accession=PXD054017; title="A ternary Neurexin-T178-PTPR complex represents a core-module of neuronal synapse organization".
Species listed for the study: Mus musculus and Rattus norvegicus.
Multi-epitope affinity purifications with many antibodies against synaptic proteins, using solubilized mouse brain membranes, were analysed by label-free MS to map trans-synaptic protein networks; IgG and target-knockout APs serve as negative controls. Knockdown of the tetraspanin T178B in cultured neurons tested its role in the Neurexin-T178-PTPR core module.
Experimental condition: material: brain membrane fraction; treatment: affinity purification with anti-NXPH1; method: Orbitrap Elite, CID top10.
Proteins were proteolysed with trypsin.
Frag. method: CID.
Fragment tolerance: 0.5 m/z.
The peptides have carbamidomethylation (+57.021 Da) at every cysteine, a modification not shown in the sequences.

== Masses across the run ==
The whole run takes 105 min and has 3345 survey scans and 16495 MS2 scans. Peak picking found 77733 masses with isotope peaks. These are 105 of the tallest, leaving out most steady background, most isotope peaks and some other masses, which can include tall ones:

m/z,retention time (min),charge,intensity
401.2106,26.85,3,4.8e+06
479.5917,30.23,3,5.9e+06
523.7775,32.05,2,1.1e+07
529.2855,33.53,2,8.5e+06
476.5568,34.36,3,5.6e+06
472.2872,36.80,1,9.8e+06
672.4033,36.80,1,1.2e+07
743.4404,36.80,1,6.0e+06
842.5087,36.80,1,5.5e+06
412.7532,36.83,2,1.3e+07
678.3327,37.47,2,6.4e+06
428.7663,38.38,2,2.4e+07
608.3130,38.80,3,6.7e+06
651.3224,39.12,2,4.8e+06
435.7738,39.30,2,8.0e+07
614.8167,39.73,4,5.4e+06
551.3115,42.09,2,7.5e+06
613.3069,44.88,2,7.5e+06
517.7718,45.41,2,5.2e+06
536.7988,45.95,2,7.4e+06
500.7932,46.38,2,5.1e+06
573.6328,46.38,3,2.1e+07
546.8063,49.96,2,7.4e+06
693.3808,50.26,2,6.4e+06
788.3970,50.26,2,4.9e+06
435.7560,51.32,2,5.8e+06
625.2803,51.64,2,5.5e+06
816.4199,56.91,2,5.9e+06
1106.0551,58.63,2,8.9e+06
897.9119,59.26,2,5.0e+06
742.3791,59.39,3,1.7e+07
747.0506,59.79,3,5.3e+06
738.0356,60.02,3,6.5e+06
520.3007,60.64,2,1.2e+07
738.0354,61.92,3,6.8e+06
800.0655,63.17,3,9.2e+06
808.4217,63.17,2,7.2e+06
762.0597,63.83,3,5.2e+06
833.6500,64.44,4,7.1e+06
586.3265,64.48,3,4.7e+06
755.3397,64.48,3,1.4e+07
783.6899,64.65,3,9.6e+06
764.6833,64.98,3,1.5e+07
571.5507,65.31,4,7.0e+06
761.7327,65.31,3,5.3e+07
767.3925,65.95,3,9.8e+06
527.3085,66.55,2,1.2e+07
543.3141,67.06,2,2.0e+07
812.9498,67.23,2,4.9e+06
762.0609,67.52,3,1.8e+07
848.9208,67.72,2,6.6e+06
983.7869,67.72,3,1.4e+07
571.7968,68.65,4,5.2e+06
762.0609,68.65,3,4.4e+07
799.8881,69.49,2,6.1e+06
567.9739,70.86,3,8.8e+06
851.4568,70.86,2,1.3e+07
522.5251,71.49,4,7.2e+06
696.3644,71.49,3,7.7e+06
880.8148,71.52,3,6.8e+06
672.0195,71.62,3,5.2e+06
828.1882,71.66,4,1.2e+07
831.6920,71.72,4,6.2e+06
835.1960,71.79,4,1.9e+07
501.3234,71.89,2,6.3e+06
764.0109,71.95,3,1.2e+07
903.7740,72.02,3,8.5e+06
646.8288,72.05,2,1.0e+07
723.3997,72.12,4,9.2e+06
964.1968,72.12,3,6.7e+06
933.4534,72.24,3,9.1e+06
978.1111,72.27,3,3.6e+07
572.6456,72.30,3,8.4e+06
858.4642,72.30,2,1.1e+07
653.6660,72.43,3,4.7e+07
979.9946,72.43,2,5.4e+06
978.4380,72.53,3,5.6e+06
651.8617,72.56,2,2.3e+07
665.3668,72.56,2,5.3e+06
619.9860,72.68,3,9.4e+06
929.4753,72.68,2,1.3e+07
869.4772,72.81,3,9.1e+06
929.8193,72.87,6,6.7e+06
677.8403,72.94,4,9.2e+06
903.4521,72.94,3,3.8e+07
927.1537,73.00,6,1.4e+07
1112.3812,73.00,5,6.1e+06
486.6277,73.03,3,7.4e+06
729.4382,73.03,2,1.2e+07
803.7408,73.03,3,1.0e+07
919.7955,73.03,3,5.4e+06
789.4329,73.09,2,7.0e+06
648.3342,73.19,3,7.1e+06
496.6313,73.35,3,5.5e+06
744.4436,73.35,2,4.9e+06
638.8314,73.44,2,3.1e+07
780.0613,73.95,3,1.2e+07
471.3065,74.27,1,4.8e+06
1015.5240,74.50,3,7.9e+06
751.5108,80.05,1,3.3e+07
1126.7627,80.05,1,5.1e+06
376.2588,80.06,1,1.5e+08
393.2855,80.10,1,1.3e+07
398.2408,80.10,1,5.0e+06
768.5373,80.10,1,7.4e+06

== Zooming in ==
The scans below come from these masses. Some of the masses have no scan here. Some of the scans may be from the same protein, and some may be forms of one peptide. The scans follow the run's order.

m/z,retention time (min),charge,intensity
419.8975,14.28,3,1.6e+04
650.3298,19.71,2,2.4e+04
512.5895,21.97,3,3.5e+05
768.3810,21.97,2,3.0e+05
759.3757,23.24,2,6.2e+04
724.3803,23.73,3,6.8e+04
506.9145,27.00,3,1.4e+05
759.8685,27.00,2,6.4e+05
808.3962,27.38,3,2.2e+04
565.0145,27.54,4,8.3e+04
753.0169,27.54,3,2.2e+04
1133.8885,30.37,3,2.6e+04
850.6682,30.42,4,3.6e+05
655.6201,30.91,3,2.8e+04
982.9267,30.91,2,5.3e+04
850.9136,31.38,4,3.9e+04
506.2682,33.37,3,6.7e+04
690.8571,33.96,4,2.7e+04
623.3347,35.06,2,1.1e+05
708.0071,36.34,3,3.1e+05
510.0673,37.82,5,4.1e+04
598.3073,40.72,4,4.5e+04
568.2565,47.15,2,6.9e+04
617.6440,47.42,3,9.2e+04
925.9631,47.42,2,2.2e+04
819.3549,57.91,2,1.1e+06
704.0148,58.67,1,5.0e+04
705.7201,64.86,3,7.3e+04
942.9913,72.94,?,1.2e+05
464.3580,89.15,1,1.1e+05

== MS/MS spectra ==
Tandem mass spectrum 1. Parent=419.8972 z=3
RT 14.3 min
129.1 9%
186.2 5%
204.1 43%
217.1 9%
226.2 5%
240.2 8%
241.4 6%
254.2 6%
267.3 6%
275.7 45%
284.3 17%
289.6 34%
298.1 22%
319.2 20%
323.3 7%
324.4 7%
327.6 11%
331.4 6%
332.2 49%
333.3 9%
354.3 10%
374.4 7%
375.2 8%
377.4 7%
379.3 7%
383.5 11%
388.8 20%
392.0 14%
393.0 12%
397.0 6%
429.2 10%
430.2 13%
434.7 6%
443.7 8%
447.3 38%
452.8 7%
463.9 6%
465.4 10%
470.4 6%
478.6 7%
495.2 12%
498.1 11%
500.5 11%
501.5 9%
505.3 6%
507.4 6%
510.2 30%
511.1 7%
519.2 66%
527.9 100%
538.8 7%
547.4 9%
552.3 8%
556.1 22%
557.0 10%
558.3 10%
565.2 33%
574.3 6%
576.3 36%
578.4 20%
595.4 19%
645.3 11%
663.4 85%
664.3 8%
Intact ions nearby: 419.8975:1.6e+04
Putative peptide: KKAPGLSEQN[+0.9840]GK
Probability: 0.99
Alternative assignments: none
Annotated peaks:
- b10^2, 527.9
- y6, 663.4
- y6^2, 332.2
- y2, 204.1
- y4, 447.3
- y5, 576.3
- y11^2, 565.2
- y7^2, 388.8
- y3, 319.2
- b6, 595.4
- y4-17, 430.2
- y6-18, 645.3
- y5-18, 558.3
- y4-18, 429.2
- y1-18 or b2^2, 129.1
- b11-18^2, 547.4
- b2-17, 240.2
- y6 13C, 664.3
- b9^2, 470.4
- y2-18, 186.2

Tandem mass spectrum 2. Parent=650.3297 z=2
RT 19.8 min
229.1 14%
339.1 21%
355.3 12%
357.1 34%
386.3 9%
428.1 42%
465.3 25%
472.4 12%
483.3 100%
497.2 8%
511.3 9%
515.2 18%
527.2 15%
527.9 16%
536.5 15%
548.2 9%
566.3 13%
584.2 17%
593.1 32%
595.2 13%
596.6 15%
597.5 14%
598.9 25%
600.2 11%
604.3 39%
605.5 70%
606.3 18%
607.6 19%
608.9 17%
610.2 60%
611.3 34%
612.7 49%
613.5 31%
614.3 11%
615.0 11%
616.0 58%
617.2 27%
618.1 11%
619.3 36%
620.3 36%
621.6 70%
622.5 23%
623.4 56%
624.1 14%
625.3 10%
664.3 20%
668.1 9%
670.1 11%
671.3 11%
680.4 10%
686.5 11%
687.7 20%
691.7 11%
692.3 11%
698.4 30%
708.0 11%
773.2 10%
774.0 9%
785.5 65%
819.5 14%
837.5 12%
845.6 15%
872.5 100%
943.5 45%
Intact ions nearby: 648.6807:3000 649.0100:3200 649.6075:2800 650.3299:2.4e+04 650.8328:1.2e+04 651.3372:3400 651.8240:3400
Putative peptide: [+27.9949]-AEQASSSKPPAAK
Probability: 0.60
Alternative assignments: none
Annotated peaks:
- y9, 872.5
- y5, 483.3
- y8, 785.5
- y10, 943.5
- b4, 428.1
- b3, 357.1
- y7, 698.4
- y5-18, 465.3
- b3-18, 339.1
- b5, 515.2
- b6-18, 584.2
- y11^2, 536.5
- b2, 229.1
- y10^2, 472.4
- b7-18, 671.3
- y7-18, 680.4
- y4, 386.3
- b5-18, 497.2

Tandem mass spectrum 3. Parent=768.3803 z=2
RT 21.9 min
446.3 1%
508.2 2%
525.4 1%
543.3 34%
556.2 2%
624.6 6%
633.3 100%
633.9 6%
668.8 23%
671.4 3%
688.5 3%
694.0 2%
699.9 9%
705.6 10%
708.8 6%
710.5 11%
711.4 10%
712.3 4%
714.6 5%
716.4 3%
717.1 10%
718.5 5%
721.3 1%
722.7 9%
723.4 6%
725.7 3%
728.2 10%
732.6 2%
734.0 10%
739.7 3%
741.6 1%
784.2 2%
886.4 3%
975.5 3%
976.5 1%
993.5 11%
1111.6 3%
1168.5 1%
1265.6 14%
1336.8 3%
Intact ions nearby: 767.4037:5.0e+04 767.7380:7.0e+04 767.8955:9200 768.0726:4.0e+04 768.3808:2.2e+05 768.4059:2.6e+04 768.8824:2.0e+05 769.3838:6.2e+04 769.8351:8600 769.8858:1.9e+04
Putative peptide: QAAPGPQQSQPPSSR
Probability: 0.99
Alternative assignments: none
Annotated peaks:
- y12^2, 633.3
- y5, 543.3
- y13^2, 668.8
- y12, 1265.6
- b10, 993.5
- b10-18, 975.5
- y10, 1111.6
- y13, 1336.8
- y8, 886.4
- y6, 671.4
- y10^2, 556.2
- y4, 446.3
- y11, 1168.5
- y5-18, 525.4

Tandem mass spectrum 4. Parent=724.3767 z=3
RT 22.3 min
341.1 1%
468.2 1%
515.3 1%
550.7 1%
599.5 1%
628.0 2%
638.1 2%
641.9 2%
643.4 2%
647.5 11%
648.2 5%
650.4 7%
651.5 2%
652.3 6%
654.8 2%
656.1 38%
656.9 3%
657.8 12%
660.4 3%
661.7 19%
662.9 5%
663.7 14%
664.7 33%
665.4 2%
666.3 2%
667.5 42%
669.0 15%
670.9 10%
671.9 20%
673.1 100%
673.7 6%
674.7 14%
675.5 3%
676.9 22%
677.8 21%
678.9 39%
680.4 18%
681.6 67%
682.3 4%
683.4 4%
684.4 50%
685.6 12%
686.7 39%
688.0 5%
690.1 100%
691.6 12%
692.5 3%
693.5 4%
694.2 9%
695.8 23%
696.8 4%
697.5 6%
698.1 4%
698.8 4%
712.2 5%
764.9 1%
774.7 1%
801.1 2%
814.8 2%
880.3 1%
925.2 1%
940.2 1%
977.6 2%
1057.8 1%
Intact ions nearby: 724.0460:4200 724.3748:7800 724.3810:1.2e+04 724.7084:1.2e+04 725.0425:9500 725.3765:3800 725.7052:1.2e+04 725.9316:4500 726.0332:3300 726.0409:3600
Putative peptide: not identified

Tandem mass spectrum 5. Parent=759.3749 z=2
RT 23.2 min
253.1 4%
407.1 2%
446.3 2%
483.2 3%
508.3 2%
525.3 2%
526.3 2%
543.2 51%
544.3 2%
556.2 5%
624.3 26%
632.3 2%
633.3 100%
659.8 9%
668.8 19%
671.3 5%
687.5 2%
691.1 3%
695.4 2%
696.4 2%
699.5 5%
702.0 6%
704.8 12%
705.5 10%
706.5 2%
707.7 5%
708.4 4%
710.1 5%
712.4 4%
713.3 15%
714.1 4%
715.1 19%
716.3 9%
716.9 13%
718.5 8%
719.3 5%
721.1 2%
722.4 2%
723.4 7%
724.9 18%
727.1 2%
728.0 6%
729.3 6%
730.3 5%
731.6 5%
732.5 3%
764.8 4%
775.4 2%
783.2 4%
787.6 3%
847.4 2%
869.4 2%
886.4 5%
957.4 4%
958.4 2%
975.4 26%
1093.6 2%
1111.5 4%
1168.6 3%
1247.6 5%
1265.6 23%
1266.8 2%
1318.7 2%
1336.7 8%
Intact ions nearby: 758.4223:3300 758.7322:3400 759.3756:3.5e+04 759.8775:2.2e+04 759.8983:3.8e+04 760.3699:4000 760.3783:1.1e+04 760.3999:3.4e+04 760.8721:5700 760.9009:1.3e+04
Putative peptide: not identified

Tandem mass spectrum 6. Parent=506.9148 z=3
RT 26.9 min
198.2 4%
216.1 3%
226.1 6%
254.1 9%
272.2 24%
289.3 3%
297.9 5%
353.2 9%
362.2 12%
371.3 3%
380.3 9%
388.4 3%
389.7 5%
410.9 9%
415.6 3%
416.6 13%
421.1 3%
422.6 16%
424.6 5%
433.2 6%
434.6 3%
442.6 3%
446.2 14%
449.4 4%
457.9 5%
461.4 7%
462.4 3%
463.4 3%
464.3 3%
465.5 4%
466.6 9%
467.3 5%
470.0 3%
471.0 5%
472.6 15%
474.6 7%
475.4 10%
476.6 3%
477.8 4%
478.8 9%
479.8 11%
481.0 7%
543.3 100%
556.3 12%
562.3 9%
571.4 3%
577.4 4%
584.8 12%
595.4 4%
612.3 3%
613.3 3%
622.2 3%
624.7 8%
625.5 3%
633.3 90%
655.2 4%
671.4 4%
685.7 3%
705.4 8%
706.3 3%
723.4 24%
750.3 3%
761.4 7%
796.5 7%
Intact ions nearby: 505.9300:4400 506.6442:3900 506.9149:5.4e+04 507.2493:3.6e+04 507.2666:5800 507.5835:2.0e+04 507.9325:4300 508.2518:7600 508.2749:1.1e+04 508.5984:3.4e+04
Relative to scan 3, the neutral mass is about 17.02 Da lighter. The peaks in common include scan 3's y4, y5, y6 and y10^2.
Putative peptide: [-17.0265]-QAAPGPQQSQPPSSR
Probability: 0.99
Alternative assignments: none
Annotated peaks:
- y5, 543.3
- b7 or y12^2, 633.3
- y5^2, 272.2
- y4, 446.2
- y10^2, 556.3
- y11^2, 584.8
- b10-18^2, 479.8
- b3, 254.1
- b8, 761.4
- a3, 226.1
- y6, 671.4

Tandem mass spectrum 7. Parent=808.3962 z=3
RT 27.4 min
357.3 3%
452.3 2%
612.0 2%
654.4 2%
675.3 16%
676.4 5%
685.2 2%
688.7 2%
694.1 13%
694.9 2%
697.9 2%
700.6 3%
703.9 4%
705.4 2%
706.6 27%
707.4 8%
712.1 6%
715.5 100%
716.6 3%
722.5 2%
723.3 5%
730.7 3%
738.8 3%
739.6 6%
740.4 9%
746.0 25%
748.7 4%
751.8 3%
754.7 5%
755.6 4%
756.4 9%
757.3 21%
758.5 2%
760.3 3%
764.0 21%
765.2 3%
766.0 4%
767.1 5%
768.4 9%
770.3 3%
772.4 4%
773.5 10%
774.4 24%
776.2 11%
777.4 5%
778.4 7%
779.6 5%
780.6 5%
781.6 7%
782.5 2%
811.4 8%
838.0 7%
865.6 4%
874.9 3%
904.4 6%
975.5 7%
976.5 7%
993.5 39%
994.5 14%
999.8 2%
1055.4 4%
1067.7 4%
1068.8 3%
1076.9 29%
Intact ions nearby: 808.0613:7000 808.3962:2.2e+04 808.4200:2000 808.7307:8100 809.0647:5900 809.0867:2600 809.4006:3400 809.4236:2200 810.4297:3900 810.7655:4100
Putative peptide: QAAPGPQQSQPPSSRQ[+0.9840]TPSGTASR selected as M+1
Probability: 0.40
Alternative assignments: none
Annotated peaks:
- y14^2, 715.5
- b10, 993.5
- y21^2, 1076.9
- y14-18^2, 706.6
- y7, 675.3
- b10 13C, 994.5
- y8, 776.2
- b10-18, 975.5
- b8, 778.4
- y8 13C, 777.4
- y7 13C, 676.4

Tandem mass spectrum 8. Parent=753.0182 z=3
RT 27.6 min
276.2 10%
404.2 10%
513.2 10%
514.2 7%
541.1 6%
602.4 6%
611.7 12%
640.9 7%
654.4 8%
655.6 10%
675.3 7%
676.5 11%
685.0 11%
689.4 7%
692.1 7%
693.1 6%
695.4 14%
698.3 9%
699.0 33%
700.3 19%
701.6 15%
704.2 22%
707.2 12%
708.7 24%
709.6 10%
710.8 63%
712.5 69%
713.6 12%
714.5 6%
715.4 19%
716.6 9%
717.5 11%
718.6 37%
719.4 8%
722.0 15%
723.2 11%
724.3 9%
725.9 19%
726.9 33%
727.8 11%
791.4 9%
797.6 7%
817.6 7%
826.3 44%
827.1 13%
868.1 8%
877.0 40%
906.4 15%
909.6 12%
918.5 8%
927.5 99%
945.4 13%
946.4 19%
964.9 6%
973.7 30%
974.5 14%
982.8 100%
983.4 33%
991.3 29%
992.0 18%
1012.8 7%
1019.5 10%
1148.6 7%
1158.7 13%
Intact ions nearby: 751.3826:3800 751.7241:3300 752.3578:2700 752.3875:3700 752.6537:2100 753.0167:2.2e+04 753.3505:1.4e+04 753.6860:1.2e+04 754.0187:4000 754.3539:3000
Putative peptide: FKQTTGSGSSQELDHEQYSK
Probability: 0.99
Alternative assignments: none
Annotated peaks:
- y17^2, 927.5
- y15^2, 826.3
- y16^2, 877.0
- y18^2, 991.3
- y19^3, 704.2
- y12^2, 725.9
- y7, 906.4
- b13^2, 676.5
- y8, 1019.5
- b3, 404.2
- b2, 276.2
- y6, 791.4
- y5, 654.4
- y16-18^2, 868.1
- y17-18^2, 918.5
- y9, 1148.6
- y15-18^2, 817.6
- b18^2, 1012.8

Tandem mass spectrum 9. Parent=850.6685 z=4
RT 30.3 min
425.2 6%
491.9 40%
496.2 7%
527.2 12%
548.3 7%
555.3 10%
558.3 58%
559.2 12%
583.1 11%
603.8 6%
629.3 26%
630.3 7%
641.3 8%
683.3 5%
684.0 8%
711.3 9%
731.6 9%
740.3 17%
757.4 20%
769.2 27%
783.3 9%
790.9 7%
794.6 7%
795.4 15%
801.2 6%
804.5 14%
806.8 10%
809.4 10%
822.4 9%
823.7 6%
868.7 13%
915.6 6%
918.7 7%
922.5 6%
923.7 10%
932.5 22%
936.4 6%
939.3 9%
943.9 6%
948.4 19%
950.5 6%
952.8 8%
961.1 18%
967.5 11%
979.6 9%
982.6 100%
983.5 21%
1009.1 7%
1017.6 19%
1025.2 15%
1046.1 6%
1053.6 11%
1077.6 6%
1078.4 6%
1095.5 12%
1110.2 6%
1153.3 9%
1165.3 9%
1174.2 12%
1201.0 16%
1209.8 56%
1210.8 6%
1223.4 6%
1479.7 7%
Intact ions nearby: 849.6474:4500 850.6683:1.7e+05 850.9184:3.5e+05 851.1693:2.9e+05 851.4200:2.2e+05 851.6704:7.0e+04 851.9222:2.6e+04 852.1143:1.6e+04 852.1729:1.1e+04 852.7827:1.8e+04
Putative peptide: QPQTQQQQQQQQQQQGLGQQAPQQAPSQAR
Probability: 0.99
Alternative assignments: none
Annotated peaks:
- y9, 982.6
- y5, 558.3
- b21^2, 1209.8
- y9^2, 491.9
- y15^2, 769.2
- y6, 629.3
- b15^2, 932.5
- y9 13C, 983.5
- y7, 757.4
- b17^2, 1017.6
- y18^2 or b16^2, 961.1
- y19^2, 1025.2
- b13^2, 804.5
- b20^2, 1174.2
- y10^2, 527.2
- b9, 1095.5
- y5 13C, 559.2
- y10, 1053.6
- b8, 967.5
- a5, 555.3
- b7-17, 822.4
- b20-18^2, 1165.3
- b6, 711.3
- y21^2, 1153.3
- y13^2, 684.0
- y6 13C, 630.3
- b9^2, 548.3
- b8-17, 950.5
- b18^2, 1046.1
- b19^2, 1110.2

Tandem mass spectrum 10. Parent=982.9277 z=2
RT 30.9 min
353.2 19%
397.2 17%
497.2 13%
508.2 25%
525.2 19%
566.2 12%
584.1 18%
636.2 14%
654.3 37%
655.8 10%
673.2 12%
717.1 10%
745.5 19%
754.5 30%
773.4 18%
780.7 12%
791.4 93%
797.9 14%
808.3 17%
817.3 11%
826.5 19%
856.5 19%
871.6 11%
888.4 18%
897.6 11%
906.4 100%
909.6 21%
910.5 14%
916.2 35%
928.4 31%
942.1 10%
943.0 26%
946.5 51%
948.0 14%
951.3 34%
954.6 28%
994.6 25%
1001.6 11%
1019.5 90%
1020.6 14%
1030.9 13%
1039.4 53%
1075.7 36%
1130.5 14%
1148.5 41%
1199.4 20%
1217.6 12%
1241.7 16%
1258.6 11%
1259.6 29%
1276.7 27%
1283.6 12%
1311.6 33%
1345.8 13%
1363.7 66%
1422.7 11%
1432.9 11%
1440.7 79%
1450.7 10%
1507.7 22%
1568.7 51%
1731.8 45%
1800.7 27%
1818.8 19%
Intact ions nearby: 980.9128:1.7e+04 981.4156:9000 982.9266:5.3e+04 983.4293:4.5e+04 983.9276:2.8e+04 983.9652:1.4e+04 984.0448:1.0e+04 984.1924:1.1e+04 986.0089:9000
Relative to scan 8, this peptide measures about 292.19 Da lighter. Shared peaks include scan 8's y5, y6, y7, y8, y9 and y15^2.
Putative peptide: [-17.0265]-QTTGSGSSQELDHEQYSK
Probability: 0.99
Alternative assignments: none
Annotated peaks:
- y7, 906.4
- y6, 791.4
- y8, 1019.5
- b14, 1440.7
- y11, 1363.7
- b15, 1568.7
- b10, 946.5
- b16, 1731.8
- y9, 1148.5
- y5, 654.3
- b13, 1311.6
- b10-18, 928.4
- y13^2, 754.5
- y10-17, 1259.6
- y10, 1276.7
- b17-18, 1800.7
- y4-17, 508.2
- y13, 1507.7
- b4-18, 353.2
- y13-18^2, 745.5
- y15^2, 826.5
- b17, 1818.8
- y4, 525.2
- y6-18, 773.4
- y7-18, 888.4
- y3, 397.2
- y14^2, 797.9
- y8 13C, 1020.6
- y9-18, 1130.5
- b6-18, 497.2
- y8-18, 1001.6
- b9, 817.3
- y10-18, 1258.6
- b14-18, 1422.7
- y12, 1450.7
- y12-18^2, 717.1

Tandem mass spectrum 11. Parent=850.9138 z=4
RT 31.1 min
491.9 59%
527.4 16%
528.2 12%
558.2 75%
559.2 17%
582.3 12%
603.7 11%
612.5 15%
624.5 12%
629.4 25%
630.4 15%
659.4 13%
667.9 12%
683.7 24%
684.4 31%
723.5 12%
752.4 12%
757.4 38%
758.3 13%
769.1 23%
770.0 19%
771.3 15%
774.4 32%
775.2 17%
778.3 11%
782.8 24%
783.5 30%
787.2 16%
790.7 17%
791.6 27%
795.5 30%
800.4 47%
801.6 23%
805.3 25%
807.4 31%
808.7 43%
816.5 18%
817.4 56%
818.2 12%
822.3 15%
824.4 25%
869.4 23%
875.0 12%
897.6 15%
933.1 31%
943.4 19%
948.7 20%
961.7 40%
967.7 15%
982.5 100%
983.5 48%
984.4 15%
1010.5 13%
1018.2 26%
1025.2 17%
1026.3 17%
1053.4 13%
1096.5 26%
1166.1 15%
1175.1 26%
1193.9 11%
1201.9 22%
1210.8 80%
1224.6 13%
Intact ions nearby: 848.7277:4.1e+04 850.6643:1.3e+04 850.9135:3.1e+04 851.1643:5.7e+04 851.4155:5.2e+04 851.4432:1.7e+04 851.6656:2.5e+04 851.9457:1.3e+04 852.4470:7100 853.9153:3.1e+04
Putative peptide: QPQTQQQQQ[+0.9840]QQQQQQGLGQQAPQQAPSQAR
Probability: 0.15
Alternative assignments: QPQTQQQQ[+0.9840]QQQQQQQGLGQQAPQQAPSQAR [0.10]; QPQTQQ[+0.9840]QQQQQQQQQGLGQQAPQQAPSQAR [0.10]; Q[+0.9840]PQTQQQQQQQQQQQGLGQQAPQQAPSQAR [0.05]
The fragments leave the site open.
Annotated peaks (best match):
- y9, 982.5
- y5, 558.2
- y9^2, 491.9
- y9 13C, 983.5
- b16^2, 961.7
- y7, 757.4
- b15^2, 933.1
- b17^2, 1018.2
- b9, 1096.5
- y6, 629.4
- y15^2, 769.1
- y5 13C, 559.2
- y19^2, 1025.2
- y10^2, 527.4
- y7 13C, 758.3
- b10, 1224.6
- y10, 1053.4

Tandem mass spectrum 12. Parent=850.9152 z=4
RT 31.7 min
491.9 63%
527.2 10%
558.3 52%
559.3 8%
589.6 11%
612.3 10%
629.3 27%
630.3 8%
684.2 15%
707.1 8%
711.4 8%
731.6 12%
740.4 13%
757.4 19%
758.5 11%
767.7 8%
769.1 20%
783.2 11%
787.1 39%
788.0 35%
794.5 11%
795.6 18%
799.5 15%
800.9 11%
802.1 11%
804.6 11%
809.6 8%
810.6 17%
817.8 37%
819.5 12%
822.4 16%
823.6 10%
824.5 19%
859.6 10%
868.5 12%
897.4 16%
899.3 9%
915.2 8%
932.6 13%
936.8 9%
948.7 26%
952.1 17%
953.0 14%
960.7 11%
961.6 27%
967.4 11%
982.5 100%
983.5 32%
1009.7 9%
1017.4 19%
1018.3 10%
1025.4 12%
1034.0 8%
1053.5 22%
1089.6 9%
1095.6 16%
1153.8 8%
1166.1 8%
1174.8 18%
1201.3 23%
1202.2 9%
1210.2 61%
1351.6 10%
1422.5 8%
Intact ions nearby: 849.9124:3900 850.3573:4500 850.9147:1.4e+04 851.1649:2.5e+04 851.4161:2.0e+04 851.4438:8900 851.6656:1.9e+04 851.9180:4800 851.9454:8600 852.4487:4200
Putative peptide: QPQTQQQQQQQQQQQGLGQ[+0.9840]QAPQQAPSQAR
Probability: 0.40
Alternative assignments: QPQTQQQQQQQQQQQGLGQQ[+0.9840]APQQAPSQAR [0.40]
The fragments leave the site open.
Annotated peaks (best match):
- y9, 982.5
- y9^2, 491.9
- b21^2, 1210.2
- y5, 558.3
- y9 13C, 983.5
- y6, 629.3
- y18^2, 961.6
- b21-18^2, 1201.3
- y10, 1053.5
- y16-18^2, 824.5
- b17^2, 1017.4
- y7, 757.4
- b20^2, 1174.8
- b16-18^2, 952.1
- b9, 1095.6
- y17^2, 897.4
- b7-17, 822.4
- y7-17 or b12^2, 740.4
- b15^2, 932.6
- y19^2, 1025.4
- b8, 967.4
- y7 13C, 758.5
- b11, 1351.6
- y10^2, 527.2
- y6-17 or b10^2, 612.3
- y20^2, 1089.6
- b25^2, 1422.5
- b6, 711.4
- y6 13C, 630.3
- y5 13C, 559.3
- y21^2, 1153.8

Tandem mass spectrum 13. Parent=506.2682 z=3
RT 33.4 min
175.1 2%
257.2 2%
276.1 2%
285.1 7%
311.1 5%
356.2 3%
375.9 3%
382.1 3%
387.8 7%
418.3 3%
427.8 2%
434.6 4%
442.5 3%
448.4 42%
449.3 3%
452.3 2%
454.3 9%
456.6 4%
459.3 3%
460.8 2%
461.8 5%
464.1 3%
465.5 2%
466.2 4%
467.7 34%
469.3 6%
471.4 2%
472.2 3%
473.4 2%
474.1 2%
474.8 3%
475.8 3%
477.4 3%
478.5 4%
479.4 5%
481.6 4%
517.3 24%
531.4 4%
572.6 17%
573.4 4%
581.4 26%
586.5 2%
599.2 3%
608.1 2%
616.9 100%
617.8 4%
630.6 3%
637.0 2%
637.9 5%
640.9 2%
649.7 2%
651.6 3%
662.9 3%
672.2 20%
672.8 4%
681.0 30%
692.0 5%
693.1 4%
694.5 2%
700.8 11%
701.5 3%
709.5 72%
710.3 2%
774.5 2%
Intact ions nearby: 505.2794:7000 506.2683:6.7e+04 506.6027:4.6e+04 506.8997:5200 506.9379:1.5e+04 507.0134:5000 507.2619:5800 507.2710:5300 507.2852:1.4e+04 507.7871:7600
Putative peptide: VGQAQVCGSVLKDR
Probability: 0.99
Alternative assignments: none
Annotated peaks:
- y11^2, 616.9
- y13^2, 709.5
- y8^2, 467.7
- y12^2, 681.0
- y10^2, 581.4
- y9^2, 517.3
- b13^2 or y12-18^2, 672.2
- y10-18^2, 572.6
- y13-17^2 or y13-18^2, 700.8
- y12^3, 454.3
- b3, 285.1
- y4, 531.4
- y3, 418.3
- b4, 356.2
- y7, 774.5
- y1, 175.1

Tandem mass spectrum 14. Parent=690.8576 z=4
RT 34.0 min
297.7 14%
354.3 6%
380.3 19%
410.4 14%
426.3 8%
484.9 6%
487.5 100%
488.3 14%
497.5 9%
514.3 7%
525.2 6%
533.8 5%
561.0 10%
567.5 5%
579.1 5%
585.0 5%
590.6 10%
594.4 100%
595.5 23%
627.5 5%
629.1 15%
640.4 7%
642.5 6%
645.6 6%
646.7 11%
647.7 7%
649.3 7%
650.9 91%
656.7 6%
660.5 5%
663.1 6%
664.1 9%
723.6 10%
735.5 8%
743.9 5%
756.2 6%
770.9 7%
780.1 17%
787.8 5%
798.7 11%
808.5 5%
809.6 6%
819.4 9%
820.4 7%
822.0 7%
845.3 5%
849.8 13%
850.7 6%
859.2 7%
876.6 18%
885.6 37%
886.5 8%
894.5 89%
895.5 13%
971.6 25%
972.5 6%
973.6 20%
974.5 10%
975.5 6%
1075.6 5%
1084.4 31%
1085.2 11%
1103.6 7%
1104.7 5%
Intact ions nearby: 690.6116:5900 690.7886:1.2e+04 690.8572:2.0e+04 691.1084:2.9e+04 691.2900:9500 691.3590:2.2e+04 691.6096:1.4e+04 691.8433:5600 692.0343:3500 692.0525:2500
Putative peptide: GTAPAASQ[+0.9840]PAGKPQPGPTTAPGPQPAGPPR
Probability: 0.45
Alternative assignments: GTAPAASQPAGKPQ[+0.9840]PGPTTAPGPQPAGPPR [0.35]
The fragments leave the site open.
Annotated peaks (best match):
- y10^2, 487.5
- y6, 594.4
- b20^2, 894.5
- b20-18^2, 885.6
- b24^2, 1084.4
- b22^2, 971.6
- y6 13C, 595.5
- y10, 973.6
- b5-18, 380.3
- y9, 876.6
- y6^2, 297.7
- y8^2, 410.4
- y10 13C, 974.5
- y5, 497.5
- y8, 819.4
- y4, 426.3
- b19^2, 859.2
- b18^2, 808.5

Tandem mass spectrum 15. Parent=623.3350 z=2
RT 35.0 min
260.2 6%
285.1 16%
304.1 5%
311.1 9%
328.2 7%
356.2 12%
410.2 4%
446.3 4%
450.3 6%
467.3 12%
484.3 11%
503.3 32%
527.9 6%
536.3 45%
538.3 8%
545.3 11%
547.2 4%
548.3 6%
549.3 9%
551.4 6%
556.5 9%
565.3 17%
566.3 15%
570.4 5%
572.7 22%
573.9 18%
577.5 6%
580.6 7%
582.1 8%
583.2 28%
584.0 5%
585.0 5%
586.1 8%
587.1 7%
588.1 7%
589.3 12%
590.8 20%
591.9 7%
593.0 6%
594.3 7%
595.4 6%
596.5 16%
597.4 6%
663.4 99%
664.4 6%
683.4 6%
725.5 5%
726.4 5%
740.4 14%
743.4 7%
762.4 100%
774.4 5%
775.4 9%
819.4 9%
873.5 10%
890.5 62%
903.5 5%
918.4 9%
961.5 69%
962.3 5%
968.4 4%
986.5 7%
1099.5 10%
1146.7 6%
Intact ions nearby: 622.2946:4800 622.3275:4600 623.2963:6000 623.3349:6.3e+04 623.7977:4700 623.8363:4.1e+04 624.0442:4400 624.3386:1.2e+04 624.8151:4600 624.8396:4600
Against scan 13, this peptide measures about 271.13 Da lighter. Shared peaks include scan 13's b3 and b4. Shifted by that mass, divided by the ion's charge: scan 13's y4 to 260.2 (y2 here), y7 to 503.3 (y5 here), y12^2 to 545.3 (y10^2 here).
Putative peptide: VGQAQVCGSVLK
Probability: 0.99
Alternative assignments: none
Annotated peaks:
- y7, 762.4
- y6, 663.4
- y9, 961.5
- y8, 890.5
- y10-18^2, 536.3
- y5, 503.3
- b6, 583.2
- b6-18, 565.3
- b3, 285.1
- b5-17, 467.3
- b4, 356.2
- b5, 484.3
- y10^2, 545.3
- b11, 1099.5
- y8-17, 873.5
- a4, 328.2
- b10, 986.5
- b7, 743.4
- y2, 260.2
- y11, 1146.7
- y6 13C, 664.4
- b6 13C, 584.0
- y4, 446.3
- b10-18, 968.4

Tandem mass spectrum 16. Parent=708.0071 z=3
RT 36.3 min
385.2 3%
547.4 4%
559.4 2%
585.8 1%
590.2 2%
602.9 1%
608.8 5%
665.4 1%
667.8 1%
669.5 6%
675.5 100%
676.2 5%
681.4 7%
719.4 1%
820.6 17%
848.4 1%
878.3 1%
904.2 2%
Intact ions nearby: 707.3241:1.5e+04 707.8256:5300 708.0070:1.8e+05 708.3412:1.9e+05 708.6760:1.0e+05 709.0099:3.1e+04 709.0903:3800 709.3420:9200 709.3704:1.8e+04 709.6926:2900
Putative peptide: not identified

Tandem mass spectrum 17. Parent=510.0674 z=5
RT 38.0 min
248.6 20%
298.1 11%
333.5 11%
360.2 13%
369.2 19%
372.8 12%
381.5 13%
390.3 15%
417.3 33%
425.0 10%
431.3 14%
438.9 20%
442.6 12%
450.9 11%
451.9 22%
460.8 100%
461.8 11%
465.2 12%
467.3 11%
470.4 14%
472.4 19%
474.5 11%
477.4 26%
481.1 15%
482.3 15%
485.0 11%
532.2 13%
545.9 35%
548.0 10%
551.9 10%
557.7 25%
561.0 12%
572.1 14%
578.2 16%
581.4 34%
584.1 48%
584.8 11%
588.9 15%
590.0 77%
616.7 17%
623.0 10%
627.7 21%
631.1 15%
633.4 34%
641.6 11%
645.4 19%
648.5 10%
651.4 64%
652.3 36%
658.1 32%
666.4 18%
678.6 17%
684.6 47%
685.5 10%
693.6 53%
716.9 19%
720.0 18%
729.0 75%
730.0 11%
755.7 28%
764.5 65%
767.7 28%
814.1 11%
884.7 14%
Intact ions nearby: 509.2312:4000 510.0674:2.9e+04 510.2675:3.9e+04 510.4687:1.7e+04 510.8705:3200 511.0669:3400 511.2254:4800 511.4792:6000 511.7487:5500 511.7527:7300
Putative peptide: RHSDVALPHTEAAAAVSAETTAGKR
Probability: 0.99
Alternative assignments: none
Annotated peaks:
- y9^2, 460.8
- y18^3, 590.0
- b14^2, 729.0
- b15^2, 764.5
- y20^3, 651.4
- b13^2, 693.6
- y21^3 or b13-18^2, 684.6
- y11^2, 545.9
- y6, 633.4
- y12^2, 581.4
- y8^2, 417.3
- b12^2, 658.1
- y16^2, 767.7
- b8^2 or b12^3, 438.9
- b4^2, 248.6
- b6, 666.4
- b7^2, 390.3
- y4, 431.3
- y5, 532.2
- y3, 360.2
- b16^2, 814.1
- b5^2, 298.1

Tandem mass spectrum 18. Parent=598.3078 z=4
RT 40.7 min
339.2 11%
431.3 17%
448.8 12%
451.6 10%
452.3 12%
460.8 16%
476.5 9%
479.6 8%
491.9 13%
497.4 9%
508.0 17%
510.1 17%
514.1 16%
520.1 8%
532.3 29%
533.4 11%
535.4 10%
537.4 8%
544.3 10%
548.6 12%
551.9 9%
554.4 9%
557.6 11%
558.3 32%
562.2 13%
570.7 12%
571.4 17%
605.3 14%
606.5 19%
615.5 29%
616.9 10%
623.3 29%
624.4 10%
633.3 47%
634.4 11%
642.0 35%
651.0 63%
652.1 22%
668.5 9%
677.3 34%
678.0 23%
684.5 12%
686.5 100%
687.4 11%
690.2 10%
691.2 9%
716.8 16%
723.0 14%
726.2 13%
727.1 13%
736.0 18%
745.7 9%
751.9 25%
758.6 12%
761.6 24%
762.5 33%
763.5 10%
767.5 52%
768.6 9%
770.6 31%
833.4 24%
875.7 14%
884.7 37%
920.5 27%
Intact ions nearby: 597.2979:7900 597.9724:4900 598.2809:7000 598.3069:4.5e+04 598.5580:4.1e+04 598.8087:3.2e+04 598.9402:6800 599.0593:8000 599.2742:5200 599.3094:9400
Compared with scan 17, the neutral mass is about 156.10 Da lighter. Shared peaks include that scan's y4, y5, y6 and y16^2. Shifted by that mass, divided by the ion's charge: that scan's b14^2 to 651.0 (b13^2 here), b15^2 to 686.5 (b14^2 here), b16^2 to 736.0 (b15^2 here).
Putative peptide: HSDVALPHTEAAAAVSAETTAGKR
Probability: 0.99
Alternative assignments: none
Annotated peaks:
- b14^2, 686.5
- b13^2, 651.0
- y16^2, 767.5
- y6, 633.3
- y18^2, 884.7
- b13-18^2, 642.0
- y7, 762.5
- b16-18^2, 770.6
- b6, 623.3
- b12^2 or y6-18, 615.5
- y5, 532.3
- y9, 920.5
- y8, 833.4
- b15^2, 736.0
- y4, 431.3
- b6-18, 605.3
- y5 13C, 533.4
- y6 13C, 634.4
- y13^2, 616.9
- y7 13C, 763.5
- b6 13C, 624.4

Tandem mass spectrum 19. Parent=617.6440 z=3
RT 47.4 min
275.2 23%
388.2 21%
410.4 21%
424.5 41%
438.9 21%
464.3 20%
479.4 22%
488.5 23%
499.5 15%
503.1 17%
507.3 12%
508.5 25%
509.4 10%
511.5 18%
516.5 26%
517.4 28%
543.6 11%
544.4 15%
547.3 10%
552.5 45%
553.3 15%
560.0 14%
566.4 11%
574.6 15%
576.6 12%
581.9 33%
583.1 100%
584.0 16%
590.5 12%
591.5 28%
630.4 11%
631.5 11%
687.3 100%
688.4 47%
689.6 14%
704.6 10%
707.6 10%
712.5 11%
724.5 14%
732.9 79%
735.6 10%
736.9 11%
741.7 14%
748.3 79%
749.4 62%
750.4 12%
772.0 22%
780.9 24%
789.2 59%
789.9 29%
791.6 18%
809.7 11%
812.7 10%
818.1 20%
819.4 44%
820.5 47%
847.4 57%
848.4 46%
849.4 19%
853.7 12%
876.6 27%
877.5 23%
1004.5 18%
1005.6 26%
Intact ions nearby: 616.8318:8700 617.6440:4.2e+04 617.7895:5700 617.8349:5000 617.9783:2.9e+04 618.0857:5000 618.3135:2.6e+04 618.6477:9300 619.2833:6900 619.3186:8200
Putative peptide: VSSLSAPFSQNTEVEQK
Probability: 0.90
Alternative assignments: none
Annotated peaks:
- y13^2, 732.9
- y7, 847.4
- y7^2, 424.5
- y16^2 or b9, 876.6
- y2, 275.2
- y8^2, 488.5
- b9^2, 438.9
- b10, 1004.5
- y4 or b10^2, 503.1
- b11^2, 560.0

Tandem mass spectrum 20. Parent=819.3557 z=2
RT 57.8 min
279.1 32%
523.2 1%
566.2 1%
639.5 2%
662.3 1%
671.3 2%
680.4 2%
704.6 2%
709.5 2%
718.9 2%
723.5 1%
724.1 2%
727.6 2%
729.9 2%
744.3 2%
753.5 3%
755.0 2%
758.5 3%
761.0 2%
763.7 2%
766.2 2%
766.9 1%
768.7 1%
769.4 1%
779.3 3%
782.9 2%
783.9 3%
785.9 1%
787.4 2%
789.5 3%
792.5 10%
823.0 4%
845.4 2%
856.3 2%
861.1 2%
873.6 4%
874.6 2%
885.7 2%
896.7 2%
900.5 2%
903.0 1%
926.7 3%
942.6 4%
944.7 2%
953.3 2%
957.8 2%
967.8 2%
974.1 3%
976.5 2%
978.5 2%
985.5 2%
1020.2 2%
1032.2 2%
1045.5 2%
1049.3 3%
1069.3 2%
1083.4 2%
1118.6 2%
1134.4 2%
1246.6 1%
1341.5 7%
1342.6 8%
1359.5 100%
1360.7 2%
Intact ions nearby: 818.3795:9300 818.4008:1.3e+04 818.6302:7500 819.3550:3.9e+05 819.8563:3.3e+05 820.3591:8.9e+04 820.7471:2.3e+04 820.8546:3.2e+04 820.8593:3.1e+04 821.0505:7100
Putative peptide: no confident match

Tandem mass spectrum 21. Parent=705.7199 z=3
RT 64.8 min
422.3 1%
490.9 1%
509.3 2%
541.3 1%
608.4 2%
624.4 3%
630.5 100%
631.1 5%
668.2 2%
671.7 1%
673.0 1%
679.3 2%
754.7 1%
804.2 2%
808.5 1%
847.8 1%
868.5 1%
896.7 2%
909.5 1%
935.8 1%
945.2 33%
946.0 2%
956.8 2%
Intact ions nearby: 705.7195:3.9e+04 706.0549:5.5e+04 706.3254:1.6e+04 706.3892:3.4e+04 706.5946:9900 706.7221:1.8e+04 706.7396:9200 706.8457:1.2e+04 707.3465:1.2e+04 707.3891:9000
Putative peptide: ILPGGAAEQAGKLTEAVSAFGK
Probability: 0.90
Alternative assignments: none
Annotated peaks:
- y20^3, 630.5
- y20^2, 945.2
- y13-18^2, 631.1
- y7, 679.3

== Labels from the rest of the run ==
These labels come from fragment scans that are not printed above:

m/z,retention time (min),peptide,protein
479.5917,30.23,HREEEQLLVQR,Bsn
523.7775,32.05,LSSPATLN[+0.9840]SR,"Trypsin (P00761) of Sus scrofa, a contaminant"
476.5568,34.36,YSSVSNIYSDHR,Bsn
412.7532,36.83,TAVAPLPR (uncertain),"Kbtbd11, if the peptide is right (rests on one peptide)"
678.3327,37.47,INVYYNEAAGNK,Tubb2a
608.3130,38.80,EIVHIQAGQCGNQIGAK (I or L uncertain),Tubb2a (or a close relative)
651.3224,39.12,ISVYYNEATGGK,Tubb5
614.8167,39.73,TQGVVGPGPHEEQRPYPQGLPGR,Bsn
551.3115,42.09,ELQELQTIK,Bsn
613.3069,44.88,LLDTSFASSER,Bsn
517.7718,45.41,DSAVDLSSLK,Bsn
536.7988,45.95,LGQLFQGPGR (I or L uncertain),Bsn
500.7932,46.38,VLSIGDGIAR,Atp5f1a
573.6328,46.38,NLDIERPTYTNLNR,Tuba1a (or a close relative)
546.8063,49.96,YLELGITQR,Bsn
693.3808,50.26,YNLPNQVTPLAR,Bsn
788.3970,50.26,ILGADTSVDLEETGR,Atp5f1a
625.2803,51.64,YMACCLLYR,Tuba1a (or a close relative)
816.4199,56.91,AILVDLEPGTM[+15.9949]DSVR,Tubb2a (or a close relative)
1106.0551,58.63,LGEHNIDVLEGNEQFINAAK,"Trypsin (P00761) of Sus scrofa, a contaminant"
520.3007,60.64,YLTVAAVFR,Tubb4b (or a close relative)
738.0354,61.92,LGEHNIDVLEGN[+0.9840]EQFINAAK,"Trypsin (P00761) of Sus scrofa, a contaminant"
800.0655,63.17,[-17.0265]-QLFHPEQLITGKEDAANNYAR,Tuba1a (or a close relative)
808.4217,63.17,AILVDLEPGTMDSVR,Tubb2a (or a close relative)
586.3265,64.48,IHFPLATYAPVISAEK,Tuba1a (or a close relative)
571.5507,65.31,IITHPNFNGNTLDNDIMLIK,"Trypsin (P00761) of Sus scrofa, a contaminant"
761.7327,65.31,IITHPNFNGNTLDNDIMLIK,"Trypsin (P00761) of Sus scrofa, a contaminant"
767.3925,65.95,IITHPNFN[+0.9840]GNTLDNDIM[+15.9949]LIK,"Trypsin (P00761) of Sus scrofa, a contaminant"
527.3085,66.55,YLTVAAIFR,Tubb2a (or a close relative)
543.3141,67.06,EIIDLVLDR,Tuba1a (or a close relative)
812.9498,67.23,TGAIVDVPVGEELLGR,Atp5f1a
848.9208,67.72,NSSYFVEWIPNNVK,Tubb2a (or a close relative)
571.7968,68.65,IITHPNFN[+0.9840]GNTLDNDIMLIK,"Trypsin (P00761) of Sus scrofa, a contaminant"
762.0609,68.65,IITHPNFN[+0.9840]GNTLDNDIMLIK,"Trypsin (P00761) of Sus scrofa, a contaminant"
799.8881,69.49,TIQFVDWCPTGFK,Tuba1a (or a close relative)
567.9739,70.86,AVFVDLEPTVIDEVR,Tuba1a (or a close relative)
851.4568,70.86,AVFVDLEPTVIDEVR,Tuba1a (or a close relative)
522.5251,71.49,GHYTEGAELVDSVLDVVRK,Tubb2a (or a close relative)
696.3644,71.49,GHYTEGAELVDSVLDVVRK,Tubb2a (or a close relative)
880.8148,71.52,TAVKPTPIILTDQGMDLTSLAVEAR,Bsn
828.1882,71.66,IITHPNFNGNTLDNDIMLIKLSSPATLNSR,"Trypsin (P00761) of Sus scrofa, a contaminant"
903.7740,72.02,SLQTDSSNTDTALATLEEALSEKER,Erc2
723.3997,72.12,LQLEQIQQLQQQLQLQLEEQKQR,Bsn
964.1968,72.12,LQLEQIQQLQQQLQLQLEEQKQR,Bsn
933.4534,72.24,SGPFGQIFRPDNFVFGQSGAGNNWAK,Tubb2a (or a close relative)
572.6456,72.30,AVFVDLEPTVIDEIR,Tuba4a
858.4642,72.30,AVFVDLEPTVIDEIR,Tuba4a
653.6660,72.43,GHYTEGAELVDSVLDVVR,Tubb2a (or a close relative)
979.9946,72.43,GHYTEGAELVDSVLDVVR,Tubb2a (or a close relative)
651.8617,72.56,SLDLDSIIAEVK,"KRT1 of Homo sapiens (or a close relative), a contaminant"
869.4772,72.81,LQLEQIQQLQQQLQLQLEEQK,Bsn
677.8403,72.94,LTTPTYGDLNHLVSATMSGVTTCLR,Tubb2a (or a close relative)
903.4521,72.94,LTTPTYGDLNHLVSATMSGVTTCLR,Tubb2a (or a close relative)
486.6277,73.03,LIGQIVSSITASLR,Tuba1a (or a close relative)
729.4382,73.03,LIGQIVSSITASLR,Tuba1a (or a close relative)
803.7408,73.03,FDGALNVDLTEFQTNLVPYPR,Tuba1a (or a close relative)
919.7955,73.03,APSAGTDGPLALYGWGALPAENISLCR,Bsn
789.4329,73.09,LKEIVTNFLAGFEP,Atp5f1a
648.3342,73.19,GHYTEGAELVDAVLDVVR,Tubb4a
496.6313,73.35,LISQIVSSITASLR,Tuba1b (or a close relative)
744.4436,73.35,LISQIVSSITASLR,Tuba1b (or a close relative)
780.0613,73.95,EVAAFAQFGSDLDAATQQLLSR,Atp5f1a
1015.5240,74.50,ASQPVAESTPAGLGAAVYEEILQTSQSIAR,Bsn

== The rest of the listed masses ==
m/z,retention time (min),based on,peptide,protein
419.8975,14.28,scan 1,KKAPGLSEQN[+0.9840]GK,Rims1
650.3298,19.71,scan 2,[+27.9949]-AEQASSSKPPAAK (uncertain),"Bsn, if the peptide is right"
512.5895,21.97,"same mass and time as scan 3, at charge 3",QAAPGPQQSQPPSSR,Bsn
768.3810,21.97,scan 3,QAAPGPQQSQPPSSR,Bsn
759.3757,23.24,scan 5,not assigned,-
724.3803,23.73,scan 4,not assigned,-
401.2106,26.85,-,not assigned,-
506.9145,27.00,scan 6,[-17.0265]-QAAPGPQQSQPPSSR,Bsn
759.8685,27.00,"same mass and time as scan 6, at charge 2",[-17.0265]-QAAPGPQQSQPPSSR,Bsn
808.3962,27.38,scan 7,QAAPGPQQSQPPSSRQ[+0.9840]TPSGTASR selected as M+1 (only a guess),"Bsn, if the peptide is right"
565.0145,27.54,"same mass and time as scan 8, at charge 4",FKQTTGSGSSQELDHEQYSK,Rims1
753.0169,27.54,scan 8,FKQTTGSGSSQELDHEQYSK,Rims1
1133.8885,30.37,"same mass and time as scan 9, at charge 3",QPQTQQQQQQQQQQQGLGQQAPQQAPSQAR,Bsn
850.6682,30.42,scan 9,QPQTQQQQQQQQQQQGLGQQAPQQAPSQAR,Bsn
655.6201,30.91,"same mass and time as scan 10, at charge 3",[-17.0265]-QTTGSGSSQELDHEQYSK,Rims1
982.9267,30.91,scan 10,[-17.0265]-QTTGSGSSQELDHEQYSK,Rims1
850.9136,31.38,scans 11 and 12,QPQTQQQQQQQQQQQGLGQ[+0.9840]QAPQQAPSQAR (only a guess),"Bsn, if the peptide is right"
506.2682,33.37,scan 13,VGQAQVCGSVLKDR,Snph
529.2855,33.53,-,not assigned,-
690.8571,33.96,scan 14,GTAPAASQ[+0.9840]PAGKPQPGPTTAPGPQPAGPPR (only a guess),"Bsn, if the peptide is right"
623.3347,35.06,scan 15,VGQAQVCGSVLK,Snph
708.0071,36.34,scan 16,not assigned,-
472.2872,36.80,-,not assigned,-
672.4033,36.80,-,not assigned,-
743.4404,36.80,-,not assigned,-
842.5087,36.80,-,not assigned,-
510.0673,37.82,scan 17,RHSDVALPHTEAAAAVSAETTAGKR,Rims1
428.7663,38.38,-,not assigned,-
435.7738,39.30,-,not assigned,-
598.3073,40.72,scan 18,HSDVALPHTEAAAAVSAETTAGKR,Rims1
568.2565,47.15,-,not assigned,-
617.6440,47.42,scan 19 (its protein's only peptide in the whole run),VSSLSAPFSQNTEVEQK,Bltp2 (rests on one peptide)
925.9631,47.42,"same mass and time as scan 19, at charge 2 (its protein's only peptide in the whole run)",VSSLSAPFSQNTEVEQK,Bltp2 (rests on one peptide)
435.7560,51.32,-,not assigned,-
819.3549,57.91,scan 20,not assigned,-
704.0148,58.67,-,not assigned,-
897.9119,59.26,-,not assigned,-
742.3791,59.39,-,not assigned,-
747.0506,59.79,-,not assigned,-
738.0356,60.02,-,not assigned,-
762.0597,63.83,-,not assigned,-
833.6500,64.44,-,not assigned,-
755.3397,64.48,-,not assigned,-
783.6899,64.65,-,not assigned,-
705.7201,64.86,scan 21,ILPGGAAEQAGKLTEAVSAFGK,Bsn
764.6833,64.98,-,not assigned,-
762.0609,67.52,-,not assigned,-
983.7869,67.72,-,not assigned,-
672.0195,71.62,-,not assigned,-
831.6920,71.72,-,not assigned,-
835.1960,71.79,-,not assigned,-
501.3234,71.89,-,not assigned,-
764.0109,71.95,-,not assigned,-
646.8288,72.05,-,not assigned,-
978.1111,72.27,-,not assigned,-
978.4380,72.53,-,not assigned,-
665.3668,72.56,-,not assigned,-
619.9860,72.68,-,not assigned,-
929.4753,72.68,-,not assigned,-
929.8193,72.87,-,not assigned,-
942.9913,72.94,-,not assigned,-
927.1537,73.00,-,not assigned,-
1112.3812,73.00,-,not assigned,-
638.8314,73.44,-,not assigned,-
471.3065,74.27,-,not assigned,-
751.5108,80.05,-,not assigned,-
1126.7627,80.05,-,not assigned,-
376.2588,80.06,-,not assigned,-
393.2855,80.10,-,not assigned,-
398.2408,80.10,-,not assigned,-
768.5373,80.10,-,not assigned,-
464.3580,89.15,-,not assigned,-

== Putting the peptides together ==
- Scans 1, 8 and 10: 3 peptides of Regulating synaptic membrane exocytosis protein 1 (Rims1, Q99NE5). These scans cover residues 294-305 and 1073-1092 of its 1463 residues.
- Scans 3, 6, 9 and 21: 3 peptides of Protein bassoon (Bsn, O88737). These scans cover residues 3760-3774, 3784-3813 and 3915-3936 of its 3942 residues. Scans 2, 7, 11, 12 and 14 may belong here too.
- Scans 13 and 15: 2 peptides of Syntaphilin (Snph, Q80U23). These scans cover residues 332-345 of its 495 residues.
- Scans 17 and 18: 2 peptides of Regulating synaptic membrane exocytosis 1 (Rims1, F6VBV0). These scans cover residues 411-435 of its 1666 residues.